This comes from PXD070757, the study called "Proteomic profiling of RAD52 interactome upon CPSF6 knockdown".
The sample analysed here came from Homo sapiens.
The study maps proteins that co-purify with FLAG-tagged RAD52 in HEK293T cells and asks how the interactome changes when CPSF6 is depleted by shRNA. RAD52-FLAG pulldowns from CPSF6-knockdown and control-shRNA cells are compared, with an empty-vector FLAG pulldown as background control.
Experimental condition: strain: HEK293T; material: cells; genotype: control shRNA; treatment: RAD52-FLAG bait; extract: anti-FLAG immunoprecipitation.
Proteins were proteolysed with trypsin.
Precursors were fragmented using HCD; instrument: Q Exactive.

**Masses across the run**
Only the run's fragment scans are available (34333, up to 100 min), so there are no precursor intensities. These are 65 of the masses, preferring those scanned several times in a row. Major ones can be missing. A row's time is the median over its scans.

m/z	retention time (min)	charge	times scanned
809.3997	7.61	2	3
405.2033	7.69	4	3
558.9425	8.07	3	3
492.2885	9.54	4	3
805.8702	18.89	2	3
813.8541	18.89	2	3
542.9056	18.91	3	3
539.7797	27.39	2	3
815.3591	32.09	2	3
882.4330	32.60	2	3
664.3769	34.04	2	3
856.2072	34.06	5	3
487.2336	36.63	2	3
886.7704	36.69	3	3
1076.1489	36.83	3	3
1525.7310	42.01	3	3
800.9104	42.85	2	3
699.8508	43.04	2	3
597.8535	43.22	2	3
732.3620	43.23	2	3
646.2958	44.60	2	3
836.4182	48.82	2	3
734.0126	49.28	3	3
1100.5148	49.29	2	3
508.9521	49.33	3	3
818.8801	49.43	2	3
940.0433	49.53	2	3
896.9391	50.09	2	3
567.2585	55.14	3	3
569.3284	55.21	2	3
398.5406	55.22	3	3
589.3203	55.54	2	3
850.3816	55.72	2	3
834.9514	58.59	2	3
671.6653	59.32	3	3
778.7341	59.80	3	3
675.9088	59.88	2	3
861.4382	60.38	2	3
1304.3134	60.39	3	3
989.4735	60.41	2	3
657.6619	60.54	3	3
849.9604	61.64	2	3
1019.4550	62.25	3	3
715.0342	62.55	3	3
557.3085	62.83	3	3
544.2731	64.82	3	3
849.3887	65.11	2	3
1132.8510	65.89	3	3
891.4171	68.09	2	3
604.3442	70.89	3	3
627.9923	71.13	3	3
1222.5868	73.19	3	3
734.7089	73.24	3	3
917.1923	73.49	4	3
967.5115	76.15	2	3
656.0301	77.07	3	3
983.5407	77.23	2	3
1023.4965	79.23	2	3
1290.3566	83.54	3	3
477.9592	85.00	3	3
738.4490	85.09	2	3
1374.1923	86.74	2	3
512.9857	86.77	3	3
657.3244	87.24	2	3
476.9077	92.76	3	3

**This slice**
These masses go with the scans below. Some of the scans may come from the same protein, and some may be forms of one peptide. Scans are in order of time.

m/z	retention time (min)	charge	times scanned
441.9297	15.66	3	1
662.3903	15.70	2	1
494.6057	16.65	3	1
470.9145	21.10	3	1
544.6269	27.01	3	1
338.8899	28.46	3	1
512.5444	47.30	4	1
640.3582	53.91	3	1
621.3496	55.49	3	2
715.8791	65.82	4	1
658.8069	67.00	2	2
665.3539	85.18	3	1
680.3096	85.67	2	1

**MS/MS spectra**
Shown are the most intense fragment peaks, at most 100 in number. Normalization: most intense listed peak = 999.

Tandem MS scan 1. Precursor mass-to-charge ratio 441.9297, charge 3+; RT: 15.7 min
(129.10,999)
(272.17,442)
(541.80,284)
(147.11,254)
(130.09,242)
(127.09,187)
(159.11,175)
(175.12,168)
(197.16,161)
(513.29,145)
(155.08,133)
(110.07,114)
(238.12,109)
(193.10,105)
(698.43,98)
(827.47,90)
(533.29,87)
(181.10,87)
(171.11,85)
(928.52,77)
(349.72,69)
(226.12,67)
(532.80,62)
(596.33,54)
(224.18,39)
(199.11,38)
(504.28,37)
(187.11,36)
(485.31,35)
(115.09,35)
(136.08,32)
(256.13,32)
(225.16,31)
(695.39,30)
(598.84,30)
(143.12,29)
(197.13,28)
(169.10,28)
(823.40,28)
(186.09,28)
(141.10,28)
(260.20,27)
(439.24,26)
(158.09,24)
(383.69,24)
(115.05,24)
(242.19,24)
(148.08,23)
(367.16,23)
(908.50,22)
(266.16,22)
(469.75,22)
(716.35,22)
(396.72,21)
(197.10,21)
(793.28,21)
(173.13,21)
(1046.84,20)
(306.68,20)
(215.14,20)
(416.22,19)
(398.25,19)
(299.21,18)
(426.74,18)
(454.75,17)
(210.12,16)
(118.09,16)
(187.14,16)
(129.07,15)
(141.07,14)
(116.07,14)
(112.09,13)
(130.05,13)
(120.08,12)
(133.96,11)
Peptide call: KLGPTEGRPQLK (confident, 99%)
Fragment assignments: 147.11 y1; 260.20 y2; 485.31 y4; 698.43 y6; 349.72 y6(2+); 827.47 y7; 928.52 y8; 513.29 y9(2+); 541.80 y10(2+); 242.19 b2; 299.21 b3; 532.80 b10(2+); 129.10 y1-H2O; 130.09 y1-NH3; 504.28 y9-H2O(2+); 533.29 y10-NH3(2+); 224.18 b2-H2O; 225.16 b2-NH3; 141.10 b3-H2O(2+); 238.12 internal GPT-H2O; 256.13 internal GPT; 439.24 internal GRPQ; 112.09 imm(R-NH3)

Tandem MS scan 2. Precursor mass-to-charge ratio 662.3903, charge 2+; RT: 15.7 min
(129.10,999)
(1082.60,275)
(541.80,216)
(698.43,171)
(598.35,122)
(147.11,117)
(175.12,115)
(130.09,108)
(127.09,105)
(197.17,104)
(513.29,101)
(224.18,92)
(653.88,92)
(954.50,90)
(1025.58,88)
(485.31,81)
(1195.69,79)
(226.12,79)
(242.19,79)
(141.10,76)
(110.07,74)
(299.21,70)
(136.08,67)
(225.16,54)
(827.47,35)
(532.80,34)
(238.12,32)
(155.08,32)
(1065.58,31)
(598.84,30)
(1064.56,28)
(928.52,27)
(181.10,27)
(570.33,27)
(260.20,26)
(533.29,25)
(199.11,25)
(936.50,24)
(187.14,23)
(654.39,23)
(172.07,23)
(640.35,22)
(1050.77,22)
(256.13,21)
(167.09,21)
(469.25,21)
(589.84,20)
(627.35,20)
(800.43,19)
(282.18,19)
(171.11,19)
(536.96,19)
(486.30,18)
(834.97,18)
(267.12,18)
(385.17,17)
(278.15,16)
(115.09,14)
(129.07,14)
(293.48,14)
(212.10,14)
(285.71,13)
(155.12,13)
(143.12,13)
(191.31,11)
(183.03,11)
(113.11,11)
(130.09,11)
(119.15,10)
The same neutral mass as scan 1, in a different charge state and at about the same time. Recurring here: scan 1's y1, y2, y4, y6, y7, y8, y9(2+) and y10(2+).
Peptide call: KLGPTEGRPQLK (confident, 99%)
Fragment assignments: 147.11 y1; 260.20 y2; 485.31 y4; 698.43 y6; 827.47 y7; 928.52 y8; 1025.58 y9; 513.29 y9(2+); 1082.60 y10; 541.80 y10(2+); 1195.69 y11; 598.35 y11(2+); 242.19 b2; 299.21 b3; 532.80 b10(2+); 129.10 y1-H2O; 130.09 y1-NH3; 1065.58 y10-NH3; 533.29 y10-NH3(2+); 224.18 b2-H2O; 225.16 b2-NH3; 282.18 b3-NH3; 653.88 p-NH3(2+); 127.09 internal GP-CO; 143.12 internal LG-CO; 155.08 internal GP; 171.11 internal LG; 181.10 internal PT-H2O; 199.11 internal PT; 226.12 internal PQ; 238.12 internal GPT-H2O; 256.13 internal GPT

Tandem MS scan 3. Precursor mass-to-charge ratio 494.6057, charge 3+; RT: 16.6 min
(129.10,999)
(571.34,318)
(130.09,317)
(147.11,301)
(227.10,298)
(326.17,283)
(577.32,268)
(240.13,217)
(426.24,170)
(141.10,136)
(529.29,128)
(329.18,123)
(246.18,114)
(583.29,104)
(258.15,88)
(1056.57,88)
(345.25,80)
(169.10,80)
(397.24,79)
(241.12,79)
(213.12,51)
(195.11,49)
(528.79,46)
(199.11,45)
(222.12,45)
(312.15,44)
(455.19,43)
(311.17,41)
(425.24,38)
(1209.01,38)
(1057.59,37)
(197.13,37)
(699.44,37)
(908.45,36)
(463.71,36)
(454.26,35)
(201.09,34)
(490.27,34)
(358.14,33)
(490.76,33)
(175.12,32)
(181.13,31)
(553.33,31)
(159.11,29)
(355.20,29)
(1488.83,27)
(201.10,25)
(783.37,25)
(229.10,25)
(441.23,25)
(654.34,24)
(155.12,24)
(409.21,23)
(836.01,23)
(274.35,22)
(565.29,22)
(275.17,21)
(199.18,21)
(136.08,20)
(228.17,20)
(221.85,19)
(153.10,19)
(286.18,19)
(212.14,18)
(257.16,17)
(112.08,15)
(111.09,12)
Peptide call: KEAPPMEKPEVVK (confident, 99%)
Fragment assignments: 147.11 y1; 246.18 y2; 345.25 y3; 571.34 y5; 286.18 y5(2+); 699.44 y6; 1056.57 y9; 528.79 y9(2+); 577.32 y10(2+); 258.15 b2; 329.18 b3; 426.24 b4; 783.37 b7; 129.10 y1-H2O; 130.09 y1-NH3; 228.17 y2-H2O; 553.33 y5-H2O; 240.13 b2-H2O; 241.12 b2-NH3; 311.17 b3-H2O; 312.15 b3-NH3; 409.21 b4-NH3; 141.10 internal AP-CO; 169.10 internal AP; 195.11 internal PP; 199.11 internal PE-CO; 201.09 internal EA; 201.10 internal PM-CO; 227.10 internal PE; 229.10 internal PM; 326.17 internal PEV; 355.20 internal EKP; 358.14 internal PME; 425.24 internal PEVV; 454.26 internal KPEV; 455.19 internal PPME; 583.29 internal PPMEK

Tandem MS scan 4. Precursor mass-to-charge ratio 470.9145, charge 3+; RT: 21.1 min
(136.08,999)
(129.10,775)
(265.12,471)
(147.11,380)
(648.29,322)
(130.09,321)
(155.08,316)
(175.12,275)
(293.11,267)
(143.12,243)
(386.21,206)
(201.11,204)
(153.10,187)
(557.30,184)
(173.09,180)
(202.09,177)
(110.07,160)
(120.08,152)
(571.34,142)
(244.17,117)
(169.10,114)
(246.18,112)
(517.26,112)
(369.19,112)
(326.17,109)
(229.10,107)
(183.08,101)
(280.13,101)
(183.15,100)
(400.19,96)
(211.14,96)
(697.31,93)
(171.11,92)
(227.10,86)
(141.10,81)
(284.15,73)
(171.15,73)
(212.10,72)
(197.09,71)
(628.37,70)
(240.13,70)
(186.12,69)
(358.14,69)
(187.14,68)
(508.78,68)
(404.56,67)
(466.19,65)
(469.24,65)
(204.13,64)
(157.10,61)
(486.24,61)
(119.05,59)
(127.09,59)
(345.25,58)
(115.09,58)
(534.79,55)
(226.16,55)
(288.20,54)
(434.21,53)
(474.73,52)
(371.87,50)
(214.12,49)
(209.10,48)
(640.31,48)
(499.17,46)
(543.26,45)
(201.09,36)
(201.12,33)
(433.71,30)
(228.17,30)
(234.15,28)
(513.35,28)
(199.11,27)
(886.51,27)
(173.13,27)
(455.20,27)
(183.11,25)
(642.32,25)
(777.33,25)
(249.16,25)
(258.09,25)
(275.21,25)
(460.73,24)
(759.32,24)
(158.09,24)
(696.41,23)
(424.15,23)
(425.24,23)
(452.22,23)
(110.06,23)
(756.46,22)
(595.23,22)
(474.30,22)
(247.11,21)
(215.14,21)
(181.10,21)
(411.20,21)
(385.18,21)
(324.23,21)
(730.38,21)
Relative to scan 3, this peptide measures about 71.07 Da lighter. Recurring here: that scan's y1, y2, y3 and y5.
Peptide call: EAPPMEK(cam)PEVVK (tentative, 50%) / EAPPM(cam)EKPEVVK (doubtful, 15%) / other (doubtful, 35%)
Localization is not certain.
Fragment assignments for the first candidate: 147.11 y1; 246.18 y2; 345.25 y3; 173.13 y3(2+); 474.30 y4; 571.34 y5; 756.46 y6; 508.78 y8(2+); 557.30 y9(2+); 371.87 y9(3+); 201.09 b2; 129.10 y1-H2O; 130.09 y1-NH3; 228.17 y2-H2O; 183.08 b2-H2O; 280.13 b3-H2O; 173.09 a2

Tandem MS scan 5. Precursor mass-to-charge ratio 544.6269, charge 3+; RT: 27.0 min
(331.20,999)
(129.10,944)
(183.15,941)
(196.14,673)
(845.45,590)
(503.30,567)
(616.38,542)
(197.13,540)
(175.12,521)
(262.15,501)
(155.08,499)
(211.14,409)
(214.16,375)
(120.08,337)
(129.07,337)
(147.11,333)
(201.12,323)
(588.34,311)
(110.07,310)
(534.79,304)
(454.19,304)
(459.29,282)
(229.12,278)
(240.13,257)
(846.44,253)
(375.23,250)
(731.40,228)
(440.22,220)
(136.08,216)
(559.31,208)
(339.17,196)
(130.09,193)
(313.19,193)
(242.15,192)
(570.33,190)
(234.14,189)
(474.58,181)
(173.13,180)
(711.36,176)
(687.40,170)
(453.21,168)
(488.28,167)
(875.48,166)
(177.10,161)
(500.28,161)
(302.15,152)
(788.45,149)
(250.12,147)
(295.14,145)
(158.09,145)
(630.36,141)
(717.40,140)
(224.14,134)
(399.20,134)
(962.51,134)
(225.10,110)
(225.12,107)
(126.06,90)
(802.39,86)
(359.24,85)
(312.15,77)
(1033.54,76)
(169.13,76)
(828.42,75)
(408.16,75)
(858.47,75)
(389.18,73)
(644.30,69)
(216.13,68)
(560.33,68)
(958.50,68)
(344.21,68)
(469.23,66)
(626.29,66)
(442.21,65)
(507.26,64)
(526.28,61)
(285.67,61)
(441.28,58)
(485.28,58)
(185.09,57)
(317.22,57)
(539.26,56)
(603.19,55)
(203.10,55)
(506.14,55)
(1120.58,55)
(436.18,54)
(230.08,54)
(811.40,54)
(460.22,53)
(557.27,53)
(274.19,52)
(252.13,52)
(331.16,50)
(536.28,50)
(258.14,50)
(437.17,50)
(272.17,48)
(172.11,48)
Peptide call: LPPGFSASSTVEKPSK (confident, 99%)
Fragment assignments: 147.11 y1; 234.14 y2; 331.20 y3; 459.29 y4; 588.34 y5; 687.40 y6; 344.21 y6(2+); 788.45 y7; 875.48 y8; 962.51 y9; 1033.54 y10; 1120.58 y11; 711.36 y14(2+); 474.58 y14(3+); 211.14 b2; 129.10 y1-H2O; 130.09 y1-NH3; 216.13 y2-H2O; 313.19 y3-H2O; 441.28 y4-H2O; 570.33 y5-H2O; 285.67 y5-H2O(2+); 183.15 a2; 252.13 internal PPG; 302.15 internal PGF; 389.18 internal PGFS; 399.20 internal PPGF; 460.22 internal PGFSA; 557.27 internal PPGFSA; 120.08 imm(F)

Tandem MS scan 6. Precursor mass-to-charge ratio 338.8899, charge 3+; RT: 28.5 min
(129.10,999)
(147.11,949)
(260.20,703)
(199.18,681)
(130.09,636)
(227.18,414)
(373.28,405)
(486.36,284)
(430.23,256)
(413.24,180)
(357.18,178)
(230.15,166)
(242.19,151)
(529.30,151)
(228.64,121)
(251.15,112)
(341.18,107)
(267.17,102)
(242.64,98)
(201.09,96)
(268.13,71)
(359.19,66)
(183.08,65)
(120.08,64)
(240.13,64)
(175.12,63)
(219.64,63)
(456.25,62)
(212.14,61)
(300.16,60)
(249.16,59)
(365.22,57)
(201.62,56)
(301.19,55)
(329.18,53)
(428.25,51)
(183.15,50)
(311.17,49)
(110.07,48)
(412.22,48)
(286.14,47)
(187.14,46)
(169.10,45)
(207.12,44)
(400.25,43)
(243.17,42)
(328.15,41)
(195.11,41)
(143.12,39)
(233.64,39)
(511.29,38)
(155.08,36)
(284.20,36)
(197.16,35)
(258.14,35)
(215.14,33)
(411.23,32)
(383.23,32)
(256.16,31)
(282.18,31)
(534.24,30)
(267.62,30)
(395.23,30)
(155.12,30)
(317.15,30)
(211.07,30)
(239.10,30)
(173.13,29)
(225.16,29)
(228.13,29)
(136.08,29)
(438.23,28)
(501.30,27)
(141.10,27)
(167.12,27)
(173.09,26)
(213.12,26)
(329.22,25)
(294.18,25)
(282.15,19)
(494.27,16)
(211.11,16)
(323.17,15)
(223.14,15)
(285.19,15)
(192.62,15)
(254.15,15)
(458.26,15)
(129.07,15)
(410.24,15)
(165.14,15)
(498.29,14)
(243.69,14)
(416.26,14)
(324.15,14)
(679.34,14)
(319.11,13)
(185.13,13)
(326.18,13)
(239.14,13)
Peptide call: TKEAVLLLK (confident, 99%)
Fragment assignments: 147.11 y1; 260.20 y2; 373.28 y3; 187.14 y3(2+); 486.36 y4; 243.69 y4(2+); 230.15 b2; 359.19 b3; 430.23 b4; 529.30 b5; 129.10 y1-H2O; 130.09 y1-NH3; 242.19 y2-H2O; 243.17 y2-NH3; 212.14 b2-H2O; 213.12 b2-NH3; 341.18 b3-H2O; 412.22 b4-H2O; 511.29 b5-H2O; 501.30 a5; 173.09 internal EA-CO; 183.08 internal EA-H2O; 199.18 internal LL-CO; 201.09 internal EA; 227.18 internal LL; 240.13 internal KE-H2O; 258.14 internal KE; 284.20 internal AVL; 300.16 internal EAV; 311.17 internal KEA-H2O; 329.18 internal KEA; 413.24 internal EAVL; 428.25 internal KEAV

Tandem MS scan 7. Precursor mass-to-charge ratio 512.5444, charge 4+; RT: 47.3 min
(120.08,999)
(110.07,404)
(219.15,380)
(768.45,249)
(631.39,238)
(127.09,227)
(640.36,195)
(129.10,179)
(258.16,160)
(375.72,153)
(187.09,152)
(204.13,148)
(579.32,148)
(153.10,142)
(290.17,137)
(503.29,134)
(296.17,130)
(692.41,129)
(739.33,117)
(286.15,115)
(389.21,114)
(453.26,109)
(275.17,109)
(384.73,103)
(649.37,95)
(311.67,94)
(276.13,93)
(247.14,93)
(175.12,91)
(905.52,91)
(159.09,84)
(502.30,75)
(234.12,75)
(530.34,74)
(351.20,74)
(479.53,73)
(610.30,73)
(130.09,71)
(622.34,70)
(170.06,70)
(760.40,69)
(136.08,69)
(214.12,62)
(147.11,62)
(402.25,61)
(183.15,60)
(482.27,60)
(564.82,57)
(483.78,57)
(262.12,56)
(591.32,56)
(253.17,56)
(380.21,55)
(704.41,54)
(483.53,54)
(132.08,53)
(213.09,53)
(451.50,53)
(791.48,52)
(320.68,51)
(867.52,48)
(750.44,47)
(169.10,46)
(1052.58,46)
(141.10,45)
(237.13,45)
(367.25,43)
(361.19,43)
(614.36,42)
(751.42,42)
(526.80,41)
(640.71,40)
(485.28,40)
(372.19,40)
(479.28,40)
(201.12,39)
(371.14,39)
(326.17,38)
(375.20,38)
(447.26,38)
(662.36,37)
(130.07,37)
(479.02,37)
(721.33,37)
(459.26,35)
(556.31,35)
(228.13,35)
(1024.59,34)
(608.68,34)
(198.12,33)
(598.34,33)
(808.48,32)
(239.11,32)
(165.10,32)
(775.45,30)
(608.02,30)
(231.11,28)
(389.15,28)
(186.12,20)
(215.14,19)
Peptide call: (cam)-APIRPDIVNFVHTNLRK (tentative, 50%) / APIRPD(cam)IVNFVHTNLRK (doubtful, 20%) / other (doubtful, 30%)
Localization is not certain.
Fragment assignments for the first candidate: 147.11 y1; 530.34 y4; 631.39 y5; 768.45 y6; 384.73 y6(2+); 867.52 y7; 564.82 y9(2+); 614.36 y10(2+); 608.02 y15(3+); 640.36 b11(2+); 129.10 y1-H2O; 130.09 y1-NH3; 750.44 y6-H2O; 751.42 y6-NH3; 375.72 y6-H2O(2+); 556.31 y9-NH3(2+); 198.12 a2; 326.17 internal PDI; 361.19 internal VNF; 367.25 internal PIR; 482.27 internal IRPD; 579.32 internal PIRPD; 692.41 internal PIRPDI; 110.07 imm(H); 120.08 imm(F)

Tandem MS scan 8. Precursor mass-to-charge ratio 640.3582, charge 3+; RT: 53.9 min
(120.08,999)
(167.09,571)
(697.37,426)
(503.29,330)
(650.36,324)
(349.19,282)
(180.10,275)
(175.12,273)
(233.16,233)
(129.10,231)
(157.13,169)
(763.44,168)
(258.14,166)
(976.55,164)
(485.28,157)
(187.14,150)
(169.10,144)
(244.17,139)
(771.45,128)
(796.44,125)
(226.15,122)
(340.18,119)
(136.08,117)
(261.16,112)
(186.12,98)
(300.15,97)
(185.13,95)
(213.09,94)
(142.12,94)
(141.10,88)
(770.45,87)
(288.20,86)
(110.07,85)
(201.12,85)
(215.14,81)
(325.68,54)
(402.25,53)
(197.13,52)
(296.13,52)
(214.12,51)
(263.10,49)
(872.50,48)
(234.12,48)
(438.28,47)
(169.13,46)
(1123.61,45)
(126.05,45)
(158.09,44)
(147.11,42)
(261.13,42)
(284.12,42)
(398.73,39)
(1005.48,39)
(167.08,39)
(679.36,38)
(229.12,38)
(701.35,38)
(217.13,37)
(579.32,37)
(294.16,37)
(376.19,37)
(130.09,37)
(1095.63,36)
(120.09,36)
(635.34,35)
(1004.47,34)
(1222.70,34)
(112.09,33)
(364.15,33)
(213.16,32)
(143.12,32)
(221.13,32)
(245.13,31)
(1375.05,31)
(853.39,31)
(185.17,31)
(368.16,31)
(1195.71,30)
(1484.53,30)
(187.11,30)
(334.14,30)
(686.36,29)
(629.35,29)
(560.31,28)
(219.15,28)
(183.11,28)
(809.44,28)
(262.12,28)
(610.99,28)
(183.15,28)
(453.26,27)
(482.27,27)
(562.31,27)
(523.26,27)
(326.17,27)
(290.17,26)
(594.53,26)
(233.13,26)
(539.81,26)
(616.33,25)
Peptide call: APIRPDIVNFVH(cam)TNLR (leaning, 75%) / other (doubtful, 25%)
Fragment assignments: 175.12 y1; 288.20 y2; 402.25 y3; 503.29 y4; 697.37 y5; 349.19 y5(2+); 796.44 y6; 398.73 y6(2+); 635.34 y10(2+); 169.10 b2; 438.28 b4; 650.36 b6; 325.68 b6(2+); 763.44 b7; 976.55 b9; 1123.61 b10; 562.31 b10(2+); 1222.70 b11; 158.09 y1-NH3; 485.28 y4-H2O; 679.36 y5-H2O; 340.18 y5-H2O(2+); 141.10 a2; 1095.63 a10; 185.17 internal IV-CO; 186.12 internal VN-CO; 201.12 internal DI-CO; 213.09 internal PD; 213.16 internal IV; 214.12 internal VN; 229.12 internal DI; 294.16 internal VH(cam); 296.13 internal H(cam)T; 326.17 internal PDI; 482.27 internal IRPD; 523.26 internal H(cam)TNL; 579.32 internal PIRPD; 110.07 imm(H); 112.09 imm(R-NH3); 120.08 imm(F)

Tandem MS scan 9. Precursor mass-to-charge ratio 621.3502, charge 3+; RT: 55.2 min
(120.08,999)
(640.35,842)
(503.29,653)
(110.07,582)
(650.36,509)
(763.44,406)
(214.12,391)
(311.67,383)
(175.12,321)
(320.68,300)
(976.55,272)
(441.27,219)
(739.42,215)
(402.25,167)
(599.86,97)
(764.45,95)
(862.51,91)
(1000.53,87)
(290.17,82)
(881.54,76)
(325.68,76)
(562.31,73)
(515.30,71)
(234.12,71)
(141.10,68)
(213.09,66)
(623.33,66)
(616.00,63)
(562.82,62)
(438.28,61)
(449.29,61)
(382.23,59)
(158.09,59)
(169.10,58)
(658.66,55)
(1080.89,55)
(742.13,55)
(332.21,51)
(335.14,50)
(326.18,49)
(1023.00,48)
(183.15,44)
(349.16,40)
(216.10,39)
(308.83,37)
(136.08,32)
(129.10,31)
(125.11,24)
Peptide call: APIRPDIVNFVHTNLR (confident, 99%)
Fragment assignments: 175.12 y1; 402.25 y3; 503.29 y4; 640.35 y5; 320.68 y5(2+); 739.42 y6; 1000.53 y8; 169.10 b2; 438.28 b4; 650.36 b6; 325.68 b6(2+); 763.44 b7; 382.23 b7(2+); 862.51 b8; 976.55 b9; 562.31 b10(2+); 158.09 y1-NH3; 623.33 y5-NH3; 311.67 y5-H2O(2+); 141.10 a2; 213.09 internal PD; 214.12 internal VN; 216.10 internal TN; 110.07 imm(H); 120.08 imm(F)

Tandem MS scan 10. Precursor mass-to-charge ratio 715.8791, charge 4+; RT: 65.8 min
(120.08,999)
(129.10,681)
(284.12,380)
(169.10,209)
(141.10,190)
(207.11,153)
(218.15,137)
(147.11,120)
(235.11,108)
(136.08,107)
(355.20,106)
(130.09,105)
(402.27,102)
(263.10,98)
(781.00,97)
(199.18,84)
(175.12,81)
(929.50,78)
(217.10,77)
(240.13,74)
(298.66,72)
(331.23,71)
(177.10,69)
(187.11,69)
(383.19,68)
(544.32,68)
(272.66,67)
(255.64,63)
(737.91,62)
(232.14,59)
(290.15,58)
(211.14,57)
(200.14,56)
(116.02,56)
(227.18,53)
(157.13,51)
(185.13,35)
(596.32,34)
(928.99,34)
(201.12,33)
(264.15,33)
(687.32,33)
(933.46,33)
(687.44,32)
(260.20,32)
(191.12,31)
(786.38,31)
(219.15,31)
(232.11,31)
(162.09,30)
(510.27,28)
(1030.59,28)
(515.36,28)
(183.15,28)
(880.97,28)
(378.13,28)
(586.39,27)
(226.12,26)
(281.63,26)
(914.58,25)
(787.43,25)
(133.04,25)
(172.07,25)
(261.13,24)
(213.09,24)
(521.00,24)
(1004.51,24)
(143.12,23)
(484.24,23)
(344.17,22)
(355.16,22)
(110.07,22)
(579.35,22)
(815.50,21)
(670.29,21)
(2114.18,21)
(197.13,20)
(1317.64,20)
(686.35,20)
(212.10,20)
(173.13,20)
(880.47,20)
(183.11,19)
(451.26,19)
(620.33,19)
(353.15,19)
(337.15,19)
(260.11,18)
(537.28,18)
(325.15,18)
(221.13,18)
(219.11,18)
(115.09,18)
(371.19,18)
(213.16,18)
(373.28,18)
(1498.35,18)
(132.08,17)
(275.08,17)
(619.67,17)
Peptide call: KLGNNC(cam)VFAPADVTSEKDVQTALALAK (confident, 99%)
Fragment assignments: 147.11 y1; 218.15 y2; 331.23 y3; 402.27 y4; 515.36 y5; 586.39 y6; 687.44 y7; 815.50 y8; 914.58 y9; 579.35 y11(2+); 737.91 y14(2+); 787.43 y15(2+); 880.47 y17(2+); 928.99 y18(2+); 619.67 y18(3+); 264.15 b5(2+); 687.32 b6; 344.17 b6(2+); 786.38 b7; 933.46 b8; 1004.51 b9; 129.10 y1-H2O; 130.09 y1-NH3; 200.14 y2-H2O; 201.12 y2-NH3; 141.10 b3-H2O(2+); 510.27 b5-NH3; 255.64 b5-NH3(2+); 670.29 b6-NH3; 240.13 internal APA; 284.12 internal PAD; 355.16 internal APAD; 383.19 internal PADV; 484.24 internal PADVT; 120.08 imm(F); 133.04 imm(C(cam)); 880.97 y17(2+) iso1

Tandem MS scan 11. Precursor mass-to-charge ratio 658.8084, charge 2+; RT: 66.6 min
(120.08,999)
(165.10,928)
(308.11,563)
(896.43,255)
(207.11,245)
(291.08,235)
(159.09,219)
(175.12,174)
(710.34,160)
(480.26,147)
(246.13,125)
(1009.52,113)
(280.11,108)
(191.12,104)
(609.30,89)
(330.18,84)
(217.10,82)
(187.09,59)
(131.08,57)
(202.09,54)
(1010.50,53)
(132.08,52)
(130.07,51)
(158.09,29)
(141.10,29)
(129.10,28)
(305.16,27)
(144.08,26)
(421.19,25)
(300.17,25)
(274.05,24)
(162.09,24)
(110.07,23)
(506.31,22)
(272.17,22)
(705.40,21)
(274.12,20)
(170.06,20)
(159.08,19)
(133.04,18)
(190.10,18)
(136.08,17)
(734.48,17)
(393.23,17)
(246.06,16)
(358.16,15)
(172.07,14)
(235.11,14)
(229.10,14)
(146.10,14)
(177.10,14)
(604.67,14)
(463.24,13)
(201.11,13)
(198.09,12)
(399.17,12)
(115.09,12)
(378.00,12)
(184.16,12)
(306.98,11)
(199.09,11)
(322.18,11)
Peptide call: FC(cam)IWTESAFR (confident, 99%)
Fragment assignments: 175.12 y1; 322.18 y2; 393.23 y3; 480.26 y4; 609.30 y5; 710.34 y6; 896.43 y7; 1009.52 y8; 308.11 b2; 421.19 b3; 158.09 y1-NH3; 305.16 y2-NH3; 280.11 a2; 246.13 internal C(cam)I-CO; 272.17 internal IW-CO; 274.12 internal C(cam)I; 300.17 internal IW; 120.08 imm(F); 133.04 imm(C(cam)); 159.09 imm(W)

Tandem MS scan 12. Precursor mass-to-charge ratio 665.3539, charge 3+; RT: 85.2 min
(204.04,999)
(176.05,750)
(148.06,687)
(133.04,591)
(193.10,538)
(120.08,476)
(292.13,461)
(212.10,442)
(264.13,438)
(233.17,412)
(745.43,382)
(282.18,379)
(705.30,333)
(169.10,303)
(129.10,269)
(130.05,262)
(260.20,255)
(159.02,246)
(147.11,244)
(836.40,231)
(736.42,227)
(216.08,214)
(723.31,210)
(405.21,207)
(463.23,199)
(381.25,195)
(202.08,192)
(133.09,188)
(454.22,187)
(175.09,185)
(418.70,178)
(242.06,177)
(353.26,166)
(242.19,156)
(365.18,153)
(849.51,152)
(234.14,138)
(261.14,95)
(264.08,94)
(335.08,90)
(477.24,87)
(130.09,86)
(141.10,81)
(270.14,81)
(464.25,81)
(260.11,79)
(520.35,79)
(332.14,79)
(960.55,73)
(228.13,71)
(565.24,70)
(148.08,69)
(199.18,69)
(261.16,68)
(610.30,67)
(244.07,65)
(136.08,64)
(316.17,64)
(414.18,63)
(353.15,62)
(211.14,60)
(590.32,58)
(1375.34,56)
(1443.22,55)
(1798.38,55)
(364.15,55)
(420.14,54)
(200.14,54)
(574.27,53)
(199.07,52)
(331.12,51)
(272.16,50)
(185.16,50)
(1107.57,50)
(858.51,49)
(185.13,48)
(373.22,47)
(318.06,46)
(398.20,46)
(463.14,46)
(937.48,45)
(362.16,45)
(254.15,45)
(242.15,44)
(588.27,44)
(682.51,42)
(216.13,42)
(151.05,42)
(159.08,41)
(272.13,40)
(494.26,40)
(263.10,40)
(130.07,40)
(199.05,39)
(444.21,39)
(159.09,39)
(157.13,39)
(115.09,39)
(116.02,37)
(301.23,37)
Peptide call: (cam)-YAIC(cam)SALAASALPALVMSK (leaning, 70%) / other (doubtful, 30%)
Fragment assignments: 147.11 y1; 234.14 y2; 365.18 y3; 464.25 y4; 745.43 y7; 373.22 y7(2+); 858.51 y8; 292.13 b2; 405.21 b3; 565.24 b4; 723.31 b6; 836.40 b7; 129.10 y1-H2O; 130.09 y1-NH3; 216.13 y2-H2O; 705.30 b6-H2O; 193.10 a1; 264.13 a2; 282.18 internal ALP; 381.25 internal PALV; 133.04 imm(C(cam)); 136.08 imm(Y)

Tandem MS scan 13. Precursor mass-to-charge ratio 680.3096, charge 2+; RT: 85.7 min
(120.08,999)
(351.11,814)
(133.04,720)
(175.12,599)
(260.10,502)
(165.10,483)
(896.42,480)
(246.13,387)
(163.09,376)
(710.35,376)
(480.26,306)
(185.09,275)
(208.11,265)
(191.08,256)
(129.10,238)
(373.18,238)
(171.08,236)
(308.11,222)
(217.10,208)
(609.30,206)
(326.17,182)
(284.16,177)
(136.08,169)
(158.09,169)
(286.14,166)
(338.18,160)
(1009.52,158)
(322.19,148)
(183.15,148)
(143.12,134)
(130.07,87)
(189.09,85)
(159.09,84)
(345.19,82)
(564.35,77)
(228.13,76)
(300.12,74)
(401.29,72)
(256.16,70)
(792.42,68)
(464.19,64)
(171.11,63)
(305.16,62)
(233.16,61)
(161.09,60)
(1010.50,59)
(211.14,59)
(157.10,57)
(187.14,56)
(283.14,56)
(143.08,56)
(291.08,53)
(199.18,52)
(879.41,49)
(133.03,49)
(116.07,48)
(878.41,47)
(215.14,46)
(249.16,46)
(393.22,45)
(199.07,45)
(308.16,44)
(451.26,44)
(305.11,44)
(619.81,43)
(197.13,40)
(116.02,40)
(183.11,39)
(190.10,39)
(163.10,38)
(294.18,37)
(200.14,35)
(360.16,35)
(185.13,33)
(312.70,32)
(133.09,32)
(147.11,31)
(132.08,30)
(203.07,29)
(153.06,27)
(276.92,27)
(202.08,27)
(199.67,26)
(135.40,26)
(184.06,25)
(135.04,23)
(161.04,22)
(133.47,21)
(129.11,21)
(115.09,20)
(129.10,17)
Against scan 11, this peptide measures about 43.00 Da heavier. The peaks in common include that scan's y1, y2, y3, y4, y5, y6, y7 and y8. Shifted by that mass: scan 11's b2 to 351.11, b3 to 464.19.
Peptide call: (carb)-FC(cam)IWTESAFR (fairly confident, 90%)
Fragment assignments: 175.12 y1; 322.19 y2; 393.22 y3; 480.26 y4; 609.30 y5; 710.35 y6; 896.42 y7; 1009.52 y8; 191.08 b1; 351.11 b2; 464.19 b3; 158.09 y1-NH3; 305.16 y2-NH3; 878.41 y7-H2O; 879.41 y7-NH3; 163.09 a1; 120.08 imm(F); 133.04 imm(C(cam)); 159.09 imm(W)

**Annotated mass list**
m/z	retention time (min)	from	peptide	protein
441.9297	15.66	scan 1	KLGPTEGRPQLK	MRPS12
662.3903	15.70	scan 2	KLGPTEGRPQLK	MRPS12
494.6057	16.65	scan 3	KEAPPMEKPEVVK	RPS15
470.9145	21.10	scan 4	EAPPMEK(cam)PEVVK (uncertain)	RPS15, if the peptide is right
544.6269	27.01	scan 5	LPPGFSASSTVEKPSK	NUP155
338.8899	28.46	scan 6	TKEAVLLLK	RPL4
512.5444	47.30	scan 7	(cam)-APIRPDIVNFVHTNLRK (uncertain)	RPL4, if the peptide is right
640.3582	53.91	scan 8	APIRPDIVNFVH(cam)TNLR (uncertain)	RPL4, if the peptide is right
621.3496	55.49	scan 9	APIRPDIVNFVHTNLR	RPL4
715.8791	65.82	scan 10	KLGNNC(cam)VFAPADVTSEKDVQTALALAK	HSD17B10
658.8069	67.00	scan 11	FC(cam)IWTESAFR	RPL4
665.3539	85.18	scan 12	(cam)-YAIC(cam)SALAASALPALVMSK (uncertain)	RPL4, if the peptide is right
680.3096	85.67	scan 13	(carb)-FC(cam)IWTESAFR	RPL4

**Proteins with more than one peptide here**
- Scans 6, 9, 11 and 13: 3 peptides of Large ribosomal subunit protein uL4 (RPL4, P36578). These scans cover residues 30-45, 164-172 and 249-258 of its 427 residues. Scans 7, 8 and 12 may belong here too.